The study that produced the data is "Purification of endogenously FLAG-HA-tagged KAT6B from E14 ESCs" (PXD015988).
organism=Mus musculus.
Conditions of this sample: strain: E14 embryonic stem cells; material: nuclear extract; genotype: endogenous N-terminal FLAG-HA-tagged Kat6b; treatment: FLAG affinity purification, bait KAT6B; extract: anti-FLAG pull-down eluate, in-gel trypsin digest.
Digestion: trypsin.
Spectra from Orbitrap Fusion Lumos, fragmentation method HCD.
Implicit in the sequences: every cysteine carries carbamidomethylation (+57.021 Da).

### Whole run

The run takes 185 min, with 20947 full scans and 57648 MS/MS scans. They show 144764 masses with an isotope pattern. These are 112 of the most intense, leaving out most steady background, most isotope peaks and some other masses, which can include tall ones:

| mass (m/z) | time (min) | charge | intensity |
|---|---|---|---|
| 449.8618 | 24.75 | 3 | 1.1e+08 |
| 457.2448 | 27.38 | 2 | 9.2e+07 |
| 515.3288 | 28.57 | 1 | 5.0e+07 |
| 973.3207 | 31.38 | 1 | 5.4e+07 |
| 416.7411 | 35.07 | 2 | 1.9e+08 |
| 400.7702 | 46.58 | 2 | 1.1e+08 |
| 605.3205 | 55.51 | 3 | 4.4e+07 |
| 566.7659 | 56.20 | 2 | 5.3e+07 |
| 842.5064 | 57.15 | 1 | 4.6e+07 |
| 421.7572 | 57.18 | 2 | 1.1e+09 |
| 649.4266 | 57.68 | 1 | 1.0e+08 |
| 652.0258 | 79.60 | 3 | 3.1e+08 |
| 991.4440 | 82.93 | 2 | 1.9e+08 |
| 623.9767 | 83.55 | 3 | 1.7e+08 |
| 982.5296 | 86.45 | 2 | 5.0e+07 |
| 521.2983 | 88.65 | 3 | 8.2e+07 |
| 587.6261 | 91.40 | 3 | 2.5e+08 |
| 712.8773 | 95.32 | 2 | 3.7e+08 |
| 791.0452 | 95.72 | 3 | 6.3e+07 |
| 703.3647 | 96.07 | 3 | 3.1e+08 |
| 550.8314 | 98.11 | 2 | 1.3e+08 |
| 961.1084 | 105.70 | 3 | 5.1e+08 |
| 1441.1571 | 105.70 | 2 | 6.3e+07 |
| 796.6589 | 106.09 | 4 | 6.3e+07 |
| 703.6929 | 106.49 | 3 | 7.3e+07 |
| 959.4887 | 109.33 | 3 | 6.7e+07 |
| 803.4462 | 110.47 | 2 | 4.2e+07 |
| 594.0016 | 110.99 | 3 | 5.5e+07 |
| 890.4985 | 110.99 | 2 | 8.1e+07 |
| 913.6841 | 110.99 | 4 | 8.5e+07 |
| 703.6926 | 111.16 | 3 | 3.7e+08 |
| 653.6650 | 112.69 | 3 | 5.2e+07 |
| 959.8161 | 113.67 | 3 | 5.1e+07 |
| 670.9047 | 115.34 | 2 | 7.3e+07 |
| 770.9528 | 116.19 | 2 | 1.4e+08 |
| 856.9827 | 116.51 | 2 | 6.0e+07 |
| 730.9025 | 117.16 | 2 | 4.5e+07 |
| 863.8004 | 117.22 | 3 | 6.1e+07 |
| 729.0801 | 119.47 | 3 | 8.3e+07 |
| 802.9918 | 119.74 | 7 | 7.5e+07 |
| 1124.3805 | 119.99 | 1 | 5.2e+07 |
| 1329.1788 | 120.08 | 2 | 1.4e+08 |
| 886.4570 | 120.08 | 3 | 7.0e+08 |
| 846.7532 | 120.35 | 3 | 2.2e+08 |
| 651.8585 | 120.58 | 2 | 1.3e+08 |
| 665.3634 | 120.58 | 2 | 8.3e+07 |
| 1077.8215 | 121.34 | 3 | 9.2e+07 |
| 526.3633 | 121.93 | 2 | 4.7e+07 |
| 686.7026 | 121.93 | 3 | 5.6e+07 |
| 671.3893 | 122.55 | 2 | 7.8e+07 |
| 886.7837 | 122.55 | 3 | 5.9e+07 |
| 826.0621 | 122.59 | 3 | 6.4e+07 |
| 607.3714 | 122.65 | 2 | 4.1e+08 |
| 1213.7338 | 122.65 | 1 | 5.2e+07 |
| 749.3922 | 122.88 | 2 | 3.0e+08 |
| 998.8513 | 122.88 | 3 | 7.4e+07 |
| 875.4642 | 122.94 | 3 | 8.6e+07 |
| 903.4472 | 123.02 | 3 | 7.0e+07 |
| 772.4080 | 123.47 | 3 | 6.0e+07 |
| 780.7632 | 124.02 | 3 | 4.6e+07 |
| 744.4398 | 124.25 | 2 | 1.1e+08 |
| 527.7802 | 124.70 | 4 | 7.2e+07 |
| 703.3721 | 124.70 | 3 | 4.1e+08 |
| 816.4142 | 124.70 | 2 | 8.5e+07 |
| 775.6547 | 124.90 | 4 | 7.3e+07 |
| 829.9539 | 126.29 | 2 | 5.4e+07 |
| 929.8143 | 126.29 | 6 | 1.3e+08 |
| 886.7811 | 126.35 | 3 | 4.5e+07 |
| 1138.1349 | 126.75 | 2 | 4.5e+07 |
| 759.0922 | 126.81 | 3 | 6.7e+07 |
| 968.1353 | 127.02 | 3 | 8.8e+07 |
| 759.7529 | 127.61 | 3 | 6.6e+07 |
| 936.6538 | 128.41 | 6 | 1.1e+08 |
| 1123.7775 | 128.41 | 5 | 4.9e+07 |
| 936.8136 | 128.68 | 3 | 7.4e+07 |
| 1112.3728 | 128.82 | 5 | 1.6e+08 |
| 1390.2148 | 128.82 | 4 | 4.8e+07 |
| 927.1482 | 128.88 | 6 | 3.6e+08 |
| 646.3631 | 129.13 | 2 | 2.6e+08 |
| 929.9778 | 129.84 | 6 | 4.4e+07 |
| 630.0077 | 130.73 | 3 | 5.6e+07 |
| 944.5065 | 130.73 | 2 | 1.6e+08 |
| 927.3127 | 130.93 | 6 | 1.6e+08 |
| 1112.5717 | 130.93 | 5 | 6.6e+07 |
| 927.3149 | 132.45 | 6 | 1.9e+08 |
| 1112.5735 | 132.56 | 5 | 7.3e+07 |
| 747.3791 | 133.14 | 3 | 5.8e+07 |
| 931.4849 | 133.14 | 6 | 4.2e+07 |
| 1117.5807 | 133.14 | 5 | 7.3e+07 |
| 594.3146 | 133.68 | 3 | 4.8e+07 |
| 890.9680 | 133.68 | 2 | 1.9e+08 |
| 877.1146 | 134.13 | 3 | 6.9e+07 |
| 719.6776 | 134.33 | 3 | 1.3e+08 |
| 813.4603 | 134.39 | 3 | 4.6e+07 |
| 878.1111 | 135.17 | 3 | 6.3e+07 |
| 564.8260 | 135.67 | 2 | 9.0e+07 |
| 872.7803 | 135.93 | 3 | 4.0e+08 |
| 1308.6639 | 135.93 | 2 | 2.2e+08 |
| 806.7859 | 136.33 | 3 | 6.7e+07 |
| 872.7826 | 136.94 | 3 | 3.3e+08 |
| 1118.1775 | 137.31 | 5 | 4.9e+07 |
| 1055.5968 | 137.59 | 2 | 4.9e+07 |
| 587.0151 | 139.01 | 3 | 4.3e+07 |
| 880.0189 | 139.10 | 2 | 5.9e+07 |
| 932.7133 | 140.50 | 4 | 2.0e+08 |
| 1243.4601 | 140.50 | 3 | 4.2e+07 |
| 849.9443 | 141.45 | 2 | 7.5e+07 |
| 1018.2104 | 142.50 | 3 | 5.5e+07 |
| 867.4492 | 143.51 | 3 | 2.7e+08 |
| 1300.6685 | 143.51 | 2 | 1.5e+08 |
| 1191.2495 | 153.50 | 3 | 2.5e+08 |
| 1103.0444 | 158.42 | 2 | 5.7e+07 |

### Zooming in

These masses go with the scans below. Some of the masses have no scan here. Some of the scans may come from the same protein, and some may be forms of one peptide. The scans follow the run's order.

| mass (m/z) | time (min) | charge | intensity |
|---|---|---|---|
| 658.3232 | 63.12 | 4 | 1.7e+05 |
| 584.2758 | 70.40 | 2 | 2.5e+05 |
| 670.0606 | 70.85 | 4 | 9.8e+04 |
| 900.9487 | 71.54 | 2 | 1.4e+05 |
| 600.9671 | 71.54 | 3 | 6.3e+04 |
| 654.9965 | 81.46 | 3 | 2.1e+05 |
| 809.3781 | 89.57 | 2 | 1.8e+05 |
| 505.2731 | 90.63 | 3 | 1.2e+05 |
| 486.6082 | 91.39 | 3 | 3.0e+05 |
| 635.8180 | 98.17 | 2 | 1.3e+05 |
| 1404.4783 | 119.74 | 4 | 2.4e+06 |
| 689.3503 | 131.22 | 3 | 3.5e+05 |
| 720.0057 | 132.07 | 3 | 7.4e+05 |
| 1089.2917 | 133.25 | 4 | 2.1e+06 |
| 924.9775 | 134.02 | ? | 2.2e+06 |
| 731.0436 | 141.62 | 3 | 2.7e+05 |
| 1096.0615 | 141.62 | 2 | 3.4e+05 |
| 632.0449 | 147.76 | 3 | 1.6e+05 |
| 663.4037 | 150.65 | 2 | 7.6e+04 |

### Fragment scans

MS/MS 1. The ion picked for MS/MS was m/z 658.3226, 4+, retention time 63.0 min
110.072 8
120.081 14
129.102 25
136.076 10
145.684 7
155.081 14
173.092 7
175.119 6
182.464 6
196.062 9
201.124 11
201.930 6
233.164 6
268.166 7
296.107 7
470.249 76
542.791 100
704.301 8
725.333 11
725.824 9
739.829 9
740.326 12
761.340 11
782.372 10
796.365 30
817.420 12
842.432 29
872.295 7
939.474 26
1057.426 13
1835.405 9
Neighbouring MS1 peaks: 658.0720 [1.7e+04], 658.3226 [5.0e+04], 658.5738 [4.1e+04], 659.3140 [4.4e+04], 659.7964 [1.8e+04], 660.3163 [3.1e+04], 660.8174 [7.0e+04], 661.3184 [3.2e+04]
Sequence: LPEGPSIEDHTSEGAAVPPVSSHSTK picked at isotope +1, probability 0.60 or something unlisted, probability 0.40
Protein: General transcription factor 3C polypeptide 1 (Gtf3c1, Q8K284), if the peptide is right
Assignments: [(470.249, "y9++"), (796.365, "b16++"), (842.432, "y8"), (939.474, "y9"), (129.102, "y1-H2O"), (725.333, "b14++"), (110.072, "H immonium"), (268.166, "AVP internal")]

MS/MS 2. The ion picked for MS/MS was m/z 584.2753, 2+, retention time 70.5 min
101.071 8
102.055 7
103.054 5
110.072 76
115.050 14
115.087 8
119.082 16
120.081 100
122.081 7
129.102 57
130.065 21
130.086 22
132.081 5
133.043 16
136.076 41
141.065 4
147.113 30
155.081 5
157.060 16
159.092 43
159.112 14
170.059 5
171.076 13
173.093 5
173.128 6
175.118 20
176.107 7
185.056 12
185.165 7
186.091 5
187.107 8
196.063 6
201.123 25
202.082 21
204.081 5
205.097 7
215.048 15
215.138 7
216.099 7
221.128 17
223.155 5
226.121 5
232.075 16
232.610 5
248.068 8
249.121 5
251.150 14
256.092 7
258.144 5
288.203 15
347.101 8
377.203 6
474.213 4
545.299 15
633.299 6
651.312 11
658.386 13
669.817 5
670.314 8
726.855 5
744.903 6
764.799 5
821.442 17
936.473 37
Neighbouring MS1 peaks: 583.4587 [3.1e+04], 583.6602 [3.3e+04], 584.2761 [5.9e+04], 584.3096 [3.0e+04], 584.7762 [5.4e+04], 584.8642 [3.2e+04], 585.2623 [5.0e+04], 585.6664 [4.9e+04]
Sequence: ACDYIQELR, probability 0.99
Protein: Upstream stimulatory factor 1 (Usf1, Q61069)
Assignments: [(136.076, "Y immonium"), (936.473, "y7"), (175.118, "y1"), (821.442, "y6"), (133.043, "C(cam) immonium"), (232.075, "b2"), (288.203, "y2"), (545.299, "y4"), (658.386, "y5"), (101.071, "Q immonium"), (347.101, "b3"), (102.055, "E immonium"), (204.081, "a2")]

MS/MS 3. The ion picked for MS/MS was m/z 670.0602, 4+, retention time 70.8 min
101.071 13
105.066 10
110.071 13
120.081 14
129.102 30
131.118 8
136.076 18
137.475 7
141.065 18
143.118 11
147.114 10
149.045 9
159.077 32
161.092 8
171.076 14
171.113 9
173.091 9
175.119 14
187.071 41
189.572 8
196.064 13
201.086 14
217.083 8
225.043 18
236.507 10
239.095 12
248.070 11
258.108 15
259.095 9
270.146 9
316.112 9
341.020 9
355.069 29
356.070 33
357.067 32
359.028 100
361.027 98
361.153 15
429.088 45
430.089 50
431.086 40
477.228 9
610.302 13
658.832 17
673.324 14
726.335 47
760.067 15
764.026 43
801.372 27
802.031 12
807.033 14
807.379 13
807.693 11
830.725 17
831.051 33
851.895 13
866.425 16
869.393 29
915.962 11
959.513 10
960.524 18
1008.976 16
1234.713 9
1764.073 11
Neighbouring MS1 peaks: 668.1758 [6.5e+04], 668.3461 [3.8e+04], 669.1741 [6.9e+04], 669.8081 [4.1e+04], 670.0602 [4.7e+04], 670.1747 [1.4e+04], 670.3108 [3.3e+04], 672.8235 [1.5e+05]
Sequence: ADAELCADKEEQFELDREPTPGR picked at isotope +1, probability 0.90
Protein: General transcription factor 3C polypeptide 1 (Gtf3c1, Q8K284)
Assignments: [(726.335, "y18+++"), (764.026, "y19+++"), (187.071, "b2"), (159.077, "a2"), (658.832, "y11++"), (830.725, "y21+++"), (1008.976, "y17++"), (258.108, "b3"), (120.081, "F immonium"), (175.119, "y1"), (807.033, "y20+++"), (851.895, "y14++"), (101.071, "Q immonium"), (915.962, "y15++"), (316.112, "DAE internal")]

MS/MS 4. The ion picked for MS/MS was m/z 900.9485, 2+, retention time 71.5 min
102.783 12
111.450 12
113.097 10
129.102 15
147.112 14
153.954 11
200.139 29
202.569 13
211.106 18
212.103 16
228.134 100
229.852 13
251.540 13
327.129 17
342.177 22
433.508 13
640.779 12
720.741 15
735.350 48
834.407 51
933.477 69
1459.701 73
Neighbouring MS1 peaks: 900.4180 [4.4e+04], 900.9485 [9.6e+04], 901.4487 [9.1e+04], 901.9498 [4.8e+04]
Sequence: NLNPNDSIVVNSCQVK, probability 0.90
Protein: General transcription factor 3C polypeptide 1 (Gtf3c1, Q8K284)
Assignments: [(228.134, "b2"), (1459.701, "y13"), (933.477, "y8"), (834.407, "y7"), (735.350, "y6"), (200.139, "a2"), (342.177, "b3"), (211.106, "b2-NH3"), (327.129, "PND internal"), (212.103, "NP internal"), (129.102, "y1-H2O"), (147.112, "y1")]

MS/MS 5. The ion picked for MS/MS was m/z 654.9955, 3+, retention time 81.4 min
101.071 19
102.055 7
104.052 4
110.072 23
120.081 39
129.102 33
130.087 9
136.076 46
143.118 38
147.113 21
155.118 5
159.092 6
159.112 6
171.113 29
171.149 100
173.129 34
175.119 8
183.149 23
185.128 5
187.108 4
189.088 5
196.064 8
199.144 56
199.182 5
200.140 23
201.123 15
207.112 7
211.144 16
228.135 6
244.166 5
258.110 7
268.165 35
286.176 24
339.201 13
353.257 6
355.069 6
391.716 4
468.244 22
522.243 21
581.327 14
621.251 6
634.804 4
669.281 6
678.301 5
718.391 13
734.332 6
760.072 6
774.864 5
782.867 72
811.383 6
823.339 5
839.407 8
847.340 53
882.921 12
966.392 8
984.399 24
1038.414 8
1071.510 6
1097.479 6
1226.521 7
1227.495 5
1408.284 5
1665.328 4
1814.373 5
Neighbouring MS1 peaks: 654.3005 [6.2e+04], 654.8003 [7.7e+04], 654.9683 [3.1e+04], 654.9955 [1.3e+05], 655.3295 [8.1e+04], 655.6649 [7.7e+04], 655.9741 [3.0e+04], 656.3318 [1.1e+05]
Sequence: VVSLPLQEIHPECGPCK, probability 0.99
Protein: General transcription factor 3C polypeptide 1 (Gtf3c1, Q8K284)
Assignments: [(171.149, "a2"), (782.867, "y13++"), (199.144, "b2"), (847.340, "y7"), (268.165, "b3-H2O"), (173.129, "SL-CO internal"), (129.102, "y1-H2O"), (286.176, "b3"), (984.399, "y8"), (110.072, "H immonium"), (183.149, "LP-CO internal"), (468.244, "PLQE internal"), (147.113, "y1"), (101.071, "Q immonium"), (211.144, "LP internal"), (201.123, "SL internal"), (581.327, "PLQEI internal"), (718.391, "PLQEIH internal"), (339.201, "PLQ internal"), (882.921, "y15++"), (130.087, "y1-NH3"), (966.392, "y8-H2O"), (839.407, "y14++"), (1226.521, "y10"), (102.055, "E immonium"), (258.110, "QE internal"), (669.281, "y11-NH3++"), (1097.479, "y9"), (159.112, "VS-CO internal"), (621.251, "y5"), (734.332, "y12++"), (187.108, "VS internal")]

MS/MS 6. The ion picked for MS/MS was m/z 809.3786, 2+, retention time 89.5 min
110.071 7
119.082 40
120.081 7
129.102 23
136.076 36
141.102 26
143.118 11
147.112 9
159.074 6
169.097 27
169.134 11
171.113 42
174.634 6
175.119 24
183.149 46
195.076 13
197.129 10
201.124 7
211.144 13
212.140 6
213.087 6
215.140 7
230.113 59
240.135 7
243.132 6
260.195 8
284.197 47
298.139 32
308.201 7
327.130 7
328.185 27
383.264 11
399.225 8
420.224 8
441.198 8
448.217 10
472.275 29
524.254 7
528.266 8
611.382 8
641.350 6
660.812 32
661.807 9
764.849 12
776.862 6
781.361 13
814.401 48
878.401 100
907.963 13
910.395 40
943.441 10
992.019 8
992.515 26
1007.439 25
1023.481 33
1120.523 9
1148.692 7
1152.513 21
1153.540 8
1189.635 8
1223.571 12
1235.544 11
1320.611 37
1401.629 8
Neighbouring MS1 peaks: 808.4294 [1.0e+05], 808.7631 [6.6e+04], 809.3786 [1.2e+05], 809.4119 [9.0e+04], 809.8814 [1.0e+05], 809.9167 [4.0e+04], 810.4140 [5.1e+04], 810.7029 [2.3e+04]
Sequence: EPAPAEIEQEYWR, probability 0.99
Protein: Protein Jumonji (Jarid2, Q62315)
Assignments: [(910.395, "y6"), (1320.611, "y10"), (136.076, "Y immonium"), (1023.481, "y7"), (660.812, "y10++"), (298.139, "b3"), (175.119, "y1"), (1152.513, "y8"), (781.361, "y5"), (1223.571, "y9"), (448.217, "b5-H2O"), (240.135, "APA internal"), (524.254, "y3")]

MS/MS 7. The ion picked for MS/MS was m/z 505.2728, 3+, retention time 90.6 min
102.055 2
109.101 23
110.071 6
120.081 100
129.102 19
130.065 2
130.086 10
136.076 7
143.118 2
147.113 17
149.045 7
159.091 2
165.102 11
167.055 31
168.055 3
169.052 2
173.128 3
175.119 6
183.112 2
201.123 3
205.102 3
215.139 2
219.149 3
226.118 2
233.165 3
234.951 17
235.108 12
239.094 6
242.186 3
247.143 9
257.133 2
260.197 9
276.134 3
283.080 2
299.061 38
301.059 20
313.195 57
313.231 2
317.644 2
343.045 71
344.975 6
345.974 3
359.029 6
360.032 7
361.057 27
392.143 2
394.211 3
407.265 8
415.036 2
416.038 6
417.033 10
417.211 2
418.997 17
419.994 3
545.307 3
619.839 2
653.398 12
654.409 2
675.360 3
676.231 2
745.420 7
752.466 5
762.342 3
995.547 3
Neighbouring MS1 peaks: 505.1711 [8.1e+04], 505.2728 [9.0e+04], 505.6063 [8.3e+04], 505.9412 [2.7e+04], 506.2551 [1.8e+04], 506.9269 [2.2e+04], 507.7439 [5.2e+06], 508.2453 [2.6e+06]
Sequence: FQDKDQVFVFLK, probability 0.99
Protein: General transcription factor 3C polypeptide 1 (Gtf3c1, Q8K284)
Assignments: [(120.081, "F immonium"), (129.102, "y1-H2O"), (147.113, "y1"), (653.398, "y5"), (130.086, "y1-NH3"), (260.197, "y2"), (407.265, "y3"), (752.466, "y6"), (762.342, "b6"), (995.547, "y8"), (276.134, "b2"), (242.186, "y2-H2O"), (394.211, "FVF internal"), (619.839, "y10++"), (317.644, "b5++")]

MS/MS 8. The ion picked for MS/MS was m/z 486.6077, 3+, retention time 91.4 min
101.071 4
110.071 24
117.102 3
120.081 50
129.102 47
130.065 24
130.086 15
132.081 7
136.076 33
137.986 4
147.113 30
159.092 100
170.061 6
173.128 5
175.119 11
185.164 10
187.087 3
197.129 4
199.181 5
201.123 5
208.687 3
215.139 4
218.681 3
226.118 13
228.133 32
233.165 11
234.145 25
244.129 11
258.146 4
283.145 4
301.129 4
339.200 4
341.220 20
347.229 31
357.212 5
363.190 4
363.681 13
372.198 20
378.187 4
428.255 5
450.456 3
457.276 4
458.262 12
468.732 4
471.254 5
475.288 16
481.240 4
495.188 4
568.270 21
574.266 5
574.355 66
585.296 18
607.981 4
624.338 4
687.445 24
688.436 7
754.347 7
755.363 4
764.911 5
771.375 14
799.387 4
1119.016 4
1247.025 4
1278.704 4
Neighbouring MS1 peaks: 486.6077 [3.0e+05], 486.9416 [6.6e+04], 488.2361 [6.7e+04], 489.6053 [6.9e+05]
Sequence: DKINNWIVQLSK, probability 0.99
Protein: Upstream stimulatory factor 1 (Usf1, Q61069) (or a close relative)
Assignments: [(159.092, "W immonium"), (574.355, "y5"), (129.102, "y1-H2O"), (228.133, "IN internal"), (347.229, "y3"), (147.113, "y1"), (234.145, "y2"), (687.445, "y6"), (568.270, "b5-NH3"), (341.220, "IVQ internal"), (585.296, "b5"), (475.288, "y4"), (130.086, "y1-NH3"), (771.375, "b6"), (226.118, "b2-H2O"), (458.262, "y4-NH3"), (244.129, "b2"), (754.347, "b6-NH3"), (201.123, "LS internal"), (471.254, "b4"), (357.212, "b3"), (173.128, "LS-CO internal"), (428.255, "y7-H2O++"), (101.071, "Q immonium"), (339.200, "b3-H2O"), (457.276, "y4-H2O"), (301.129, "NW internal")]

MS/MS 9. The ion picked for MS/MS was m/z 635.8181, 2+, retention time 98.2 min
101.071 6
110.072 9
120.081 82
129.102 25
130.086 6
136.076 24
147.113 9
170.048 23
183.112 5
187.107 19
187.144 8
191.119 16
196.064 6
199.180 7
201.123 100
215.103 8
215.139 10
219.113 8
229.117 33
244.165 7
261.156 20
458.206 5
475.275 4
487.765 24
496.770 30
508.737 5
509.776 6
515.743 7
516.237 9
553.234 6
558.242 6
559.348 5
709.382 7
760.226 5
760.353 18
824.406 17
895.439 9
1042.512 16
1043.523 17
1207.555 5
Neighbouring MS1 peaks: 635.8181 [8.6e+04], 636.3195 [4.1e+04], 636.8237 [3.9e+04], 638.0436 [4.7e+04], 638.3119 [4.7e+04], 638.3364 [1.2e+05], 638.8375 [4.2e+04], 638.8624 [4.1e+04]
Sequence: DIFADYATINK, probability 0.99
Protein: Ubiquitin carboxyl-terminal hydrolase 26 (Usp26, Q99MX1)
Assignments: [(201.123, "a2"), (120.081, "F immonium"), (229.117, "b2"), (129.102, "y1-H2O"), (136.076, "Y immonium"), (261.156, "y2"), (824.406, "y7"), (1043.523, "y9 isotope"), (1042.512, "y9"), (215.139, "TI internal"), (895.439, "y8"), (147.113, "y1"), (187.144, "TI-CO internal"), (219.113, "FA internal"), (709.382, "y6"), (130.086, "y1-NH3"), (475.275, "y4")]

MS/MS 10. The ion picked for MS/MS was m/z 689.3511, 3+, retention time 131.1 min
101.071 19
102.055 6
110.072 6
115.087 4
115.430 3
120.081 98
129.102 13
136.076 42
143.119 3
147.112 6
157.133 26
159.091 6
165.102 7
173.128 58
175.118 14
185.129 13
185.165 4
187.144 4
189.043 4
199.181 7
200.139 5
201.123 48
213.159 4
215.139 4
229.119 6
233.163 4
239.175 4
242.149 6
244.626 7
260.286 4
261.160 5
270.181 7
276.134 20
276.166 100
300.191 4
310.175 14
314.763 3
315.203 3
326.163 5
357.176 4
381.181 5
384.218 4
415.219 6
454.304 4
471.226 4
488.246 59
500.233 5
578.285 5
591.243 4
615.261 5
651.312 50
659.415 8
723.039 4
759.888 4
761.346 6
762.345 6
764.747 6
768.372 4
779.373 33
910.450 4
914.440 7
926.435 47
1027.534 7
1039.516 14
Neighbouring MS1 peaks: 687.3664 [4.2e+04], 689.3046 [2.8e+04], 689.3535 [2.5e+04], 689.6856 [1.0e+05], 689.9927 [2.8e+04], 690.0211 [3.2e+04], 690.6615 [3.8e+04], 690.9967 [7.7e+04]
Sequence: SLVDLQEELLFQYPDTR, probability 0.99
Protein: Protein AATF (Aatf, Q9JKX4)
Assignments: [(276.166, "y2"), (120.081, "F immonium"), (488.246, "y4"), (173.128, "a2"), (651.312, "y5"), (201.123, "b2"), (926.435, "y7"), (136.076, "Y immonium"), (779.373, "y6"), (276.134, "FQ internal"), (101.071, "Q immonium"), (175.118, "y1"), (1039.516, "y8"), (914.440, "b8"), (244.626, "y4++"), (1027.534, "b9"), (102.055, "E immonium"), (229.119, "DL internal"), (762.345, "y6-NH3"), (415.219, "b4"), (242.149, "LQ internal"), (761.346, "y6-H2O"), (261.160, "LF internal"), (500.233, "LQEE internal"), (381.181, "y6-H2O++"), (326.163, "y5++"), (185.165, "LV-CO internal"), (357.176, "DLQ internal"), (233.163, "LF-CO internal"), (768.372, "b7-NH3"), (300.191, "b3"), (471.226, "y4-NH3"), (213.159, "LV internal")]

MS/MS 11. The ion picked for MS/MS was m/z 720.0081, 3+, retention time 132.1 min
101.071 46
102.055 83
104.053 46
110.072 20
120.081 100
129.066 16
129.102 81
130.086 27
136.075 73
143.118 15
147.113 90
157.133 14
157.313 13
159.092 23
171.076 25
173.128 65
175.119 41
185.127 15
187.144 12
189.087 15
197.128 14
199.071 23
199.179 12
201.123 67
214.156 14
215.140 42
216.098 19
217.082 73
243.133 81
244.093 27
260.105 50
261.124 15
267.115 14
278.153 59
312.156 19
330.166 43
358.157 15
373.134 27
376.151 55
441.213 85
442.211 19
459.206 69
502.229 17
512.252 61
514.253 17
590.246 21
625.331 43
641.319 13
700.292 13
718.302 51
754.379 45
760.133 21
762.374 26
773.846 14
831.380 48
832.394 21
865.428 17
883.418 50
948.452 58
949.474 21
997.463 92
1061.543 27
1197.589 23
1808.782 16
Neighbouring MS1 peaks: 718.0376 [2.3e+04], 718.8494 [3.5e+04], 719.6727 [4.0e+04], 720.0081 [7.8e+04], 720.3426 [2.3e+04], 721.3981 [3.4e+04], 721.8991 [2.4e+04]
Sequence: no confident match

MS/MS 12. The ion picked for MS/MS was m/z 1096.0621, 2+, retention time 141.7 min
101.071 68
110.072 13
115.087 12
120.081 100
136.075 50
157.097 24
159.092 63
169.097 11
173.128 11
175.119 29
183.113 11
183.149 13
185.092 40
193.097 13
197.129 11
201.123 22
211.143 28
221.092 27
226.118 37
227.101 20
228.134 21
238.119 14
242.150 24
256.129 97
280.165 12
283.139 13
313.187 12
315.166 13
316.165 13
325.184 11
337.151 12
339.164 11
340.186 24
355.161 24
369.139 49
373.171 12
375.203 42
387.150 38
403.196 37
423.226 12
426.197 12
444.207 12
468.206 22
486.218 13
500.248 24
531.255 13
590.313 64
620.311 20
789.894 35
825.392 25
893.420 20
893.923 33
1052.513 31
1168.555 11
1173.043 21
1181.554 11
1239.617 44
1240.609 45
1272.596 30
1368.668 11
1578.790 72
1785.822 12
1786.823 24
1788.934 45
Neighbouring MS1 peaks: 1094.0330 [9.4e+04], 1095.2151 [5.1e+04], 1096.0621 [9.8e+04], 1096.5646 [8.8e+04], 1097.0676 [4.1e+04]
Sequence: SPAFPLPLEPYTQEFLWR, probability 0.90
Protein: General transcription factor 3C polypeptide 1 (Gtf3c1, Q8K284)
Assignments: [(120.081, "F immonium"), (256.129, "b3"), (1578.790, "y12"), (101.071, "Q immonium"), (159.092, "W immonium"), (136.075, "Y immonium"), (1788.934, "y14"), (1239.617, "y9"), (375.203, "a4"), (185.092, "b2"), (403.196, "b4"), (789.894, "y12++"), (175.119, "y1"), (211.143, "PL internal"), (157.097, "a2"), (340.186, "PLE internal"), (500.248, "b5"), (228.134, "a3"), (227.101, "EP internal"), (620.311, "y9++"), (238.119, "b3-H2O"), (183.149, "PL-CO internal"), (316.165, "PAF internal"), (169.097, "PA internal"), (1368.668, "y10")]

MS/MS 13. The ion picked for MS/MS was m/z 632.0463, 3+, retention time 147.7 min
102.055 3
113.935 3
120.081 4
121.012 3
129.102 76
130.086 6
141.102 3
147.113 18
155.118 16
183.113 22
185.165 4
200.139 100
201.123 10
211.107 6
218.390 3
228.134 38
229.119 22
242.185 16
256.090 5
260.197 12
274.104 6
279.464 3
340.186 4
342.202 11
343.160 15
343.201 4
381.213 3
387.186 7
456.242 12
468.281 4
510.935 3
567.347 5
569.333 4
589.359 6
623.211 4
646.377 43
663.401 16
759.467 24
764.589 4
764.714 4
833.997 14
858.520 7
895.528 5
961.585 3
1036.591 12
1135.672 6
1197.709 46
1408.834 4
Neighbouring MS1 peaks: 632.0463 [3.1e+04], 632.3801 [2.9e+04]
Sequence: NLDLLKPLEVLGSEILK, probability 0.99
Protein: Ubiquitin carboxyl-terminal hydrolase 26 (Usp26, Q99MX1)
Assignments: [(200.139, "a2"), (129.102, "y1-H2O"), (1197.709, "y11"), (646.377, "y6"), (228.134, "b2"), (759.467, "y7"), (229.119, "LD internal"), (147.113, "y1"), (242.185, "y2-H2O"), (663.401, "y12++"), (343.160, "b3"), (833.997, "y15++"), (1036.591, "b9"), (456.242, "b4"), (260.197, "y2"), (342.202, "LDL internal"), (201.123, "LD-CO internal"), (858.520, "y8"), (387.186, "LGSE internal"), (130.086, "y1-NH3"), (1135.672, "b10"), (274.104, "GSE internal"), (589.359, "y5"), (211.107, "b2-NH3"), (256.090, "GSE-H2O internal"), (468.281, "KPLE internal"), (340.186, "PLE internal"), (569.333, "b5"), (102.055, "E immonium")]

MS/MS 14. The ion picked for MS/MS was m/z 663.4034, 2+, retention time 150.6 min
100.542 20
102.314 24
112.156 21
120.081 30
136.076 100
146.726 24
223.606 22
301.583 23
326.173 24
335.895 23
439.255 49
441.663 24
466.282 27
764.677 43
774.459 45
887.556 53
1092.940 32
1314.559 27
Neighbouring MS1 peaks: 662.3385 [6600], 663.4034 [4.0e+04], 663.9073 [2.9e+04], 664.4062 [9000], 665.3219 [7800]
Sequence: (pyro)-QTLIIQVVSTLK, probability 0.90
Protein: Microcephalin (Mcph1, Q7TT79)
Assignments: [(887.556, "y8"), (439.255, "b4"), (774.459, "y7"), (326.173, "b3")]

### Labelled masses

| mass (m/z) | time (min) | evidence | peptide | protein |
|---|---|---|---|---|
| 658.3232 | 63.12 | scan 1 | LPEGPSIEDHTSEGAAVPPVSSHSTK picked at isotope +1 (uncertain) | Gtf3c1, if the peptide is right |
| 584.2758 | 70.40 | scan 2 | ACDYIQELR | Usf1 |
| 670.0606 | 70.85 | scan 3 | ADAELCADKEEQFELDREPTPGR picked at isotope +1 | Gtf3c1 |
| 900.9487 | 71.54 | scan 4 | NLNPNDSIVVNSCQVK | Gtf3c1 |
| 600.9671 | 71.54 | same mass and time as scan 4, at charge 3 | NLNPNDSIVVNSCQVK | Gtf3c1 |
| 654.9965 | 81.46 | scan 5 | VVSLPLQEIHPECGPCK | Gtf3c1 |
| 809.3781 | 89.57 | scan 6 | EPAPAEIEQEYWR | Jarid2 |
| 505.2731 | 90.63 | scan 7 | FQDKDQVFVFLK | Gtf3c1 |
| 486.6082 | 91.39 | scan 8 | DKINNWIVQLSK | Usf1 (or a close relative) |
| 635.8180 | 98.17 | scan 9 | DIFADYATINK | Usp26 |
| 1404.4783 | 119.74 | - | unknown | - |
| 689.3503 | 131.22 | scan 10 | SLVDLQEELLFQYPDTR | Aatf |
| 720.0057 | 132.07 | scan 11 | unknown | - |
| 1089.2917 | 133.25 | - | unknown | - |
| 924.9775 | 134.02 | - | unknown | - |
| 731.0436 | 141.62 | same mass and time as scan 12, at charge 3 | SPAFPLPLEPYTQEFLWR | Gtf3c1 |
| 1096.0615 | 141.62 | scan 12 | SPAFPLPLEPYTQEFLWR | Gtf3c1 |
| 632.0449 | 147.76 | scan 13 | NLDLLKPLEVLGSEILK | Usp26 |
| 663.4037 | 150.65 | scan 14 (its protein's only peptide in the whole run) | (pyro)-QTLIIQVVSTLK | Mcph1 (rests on one peptide) |

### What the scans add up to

- Scans 2 and 8: 2 peptides of Upstream stimulatory factor 1 (Usf1, Q61069). These scans cover residues 213-224 and 247-255 of its 310 residues. 1 of the peptides could also come from a close relative.
- Scans 3, 4, 5, 7 and 12: 5 peptides of General transcription factor 3C polypeptide 1 (Gtf3c1, Q8K284). These scans cover residues 32-49, 305-321, 982-993, 1177-1199 and 1655-1670 of its 2101 residues. Scan 1 may belong here too.
- Scans 9 and 13: 2 peptides of Ubiquitin carboxyl-terminal hydrolase 26 (Usp26, Q99MX1). These scans cover residues 410-420 and 559-575 of its 835 residues.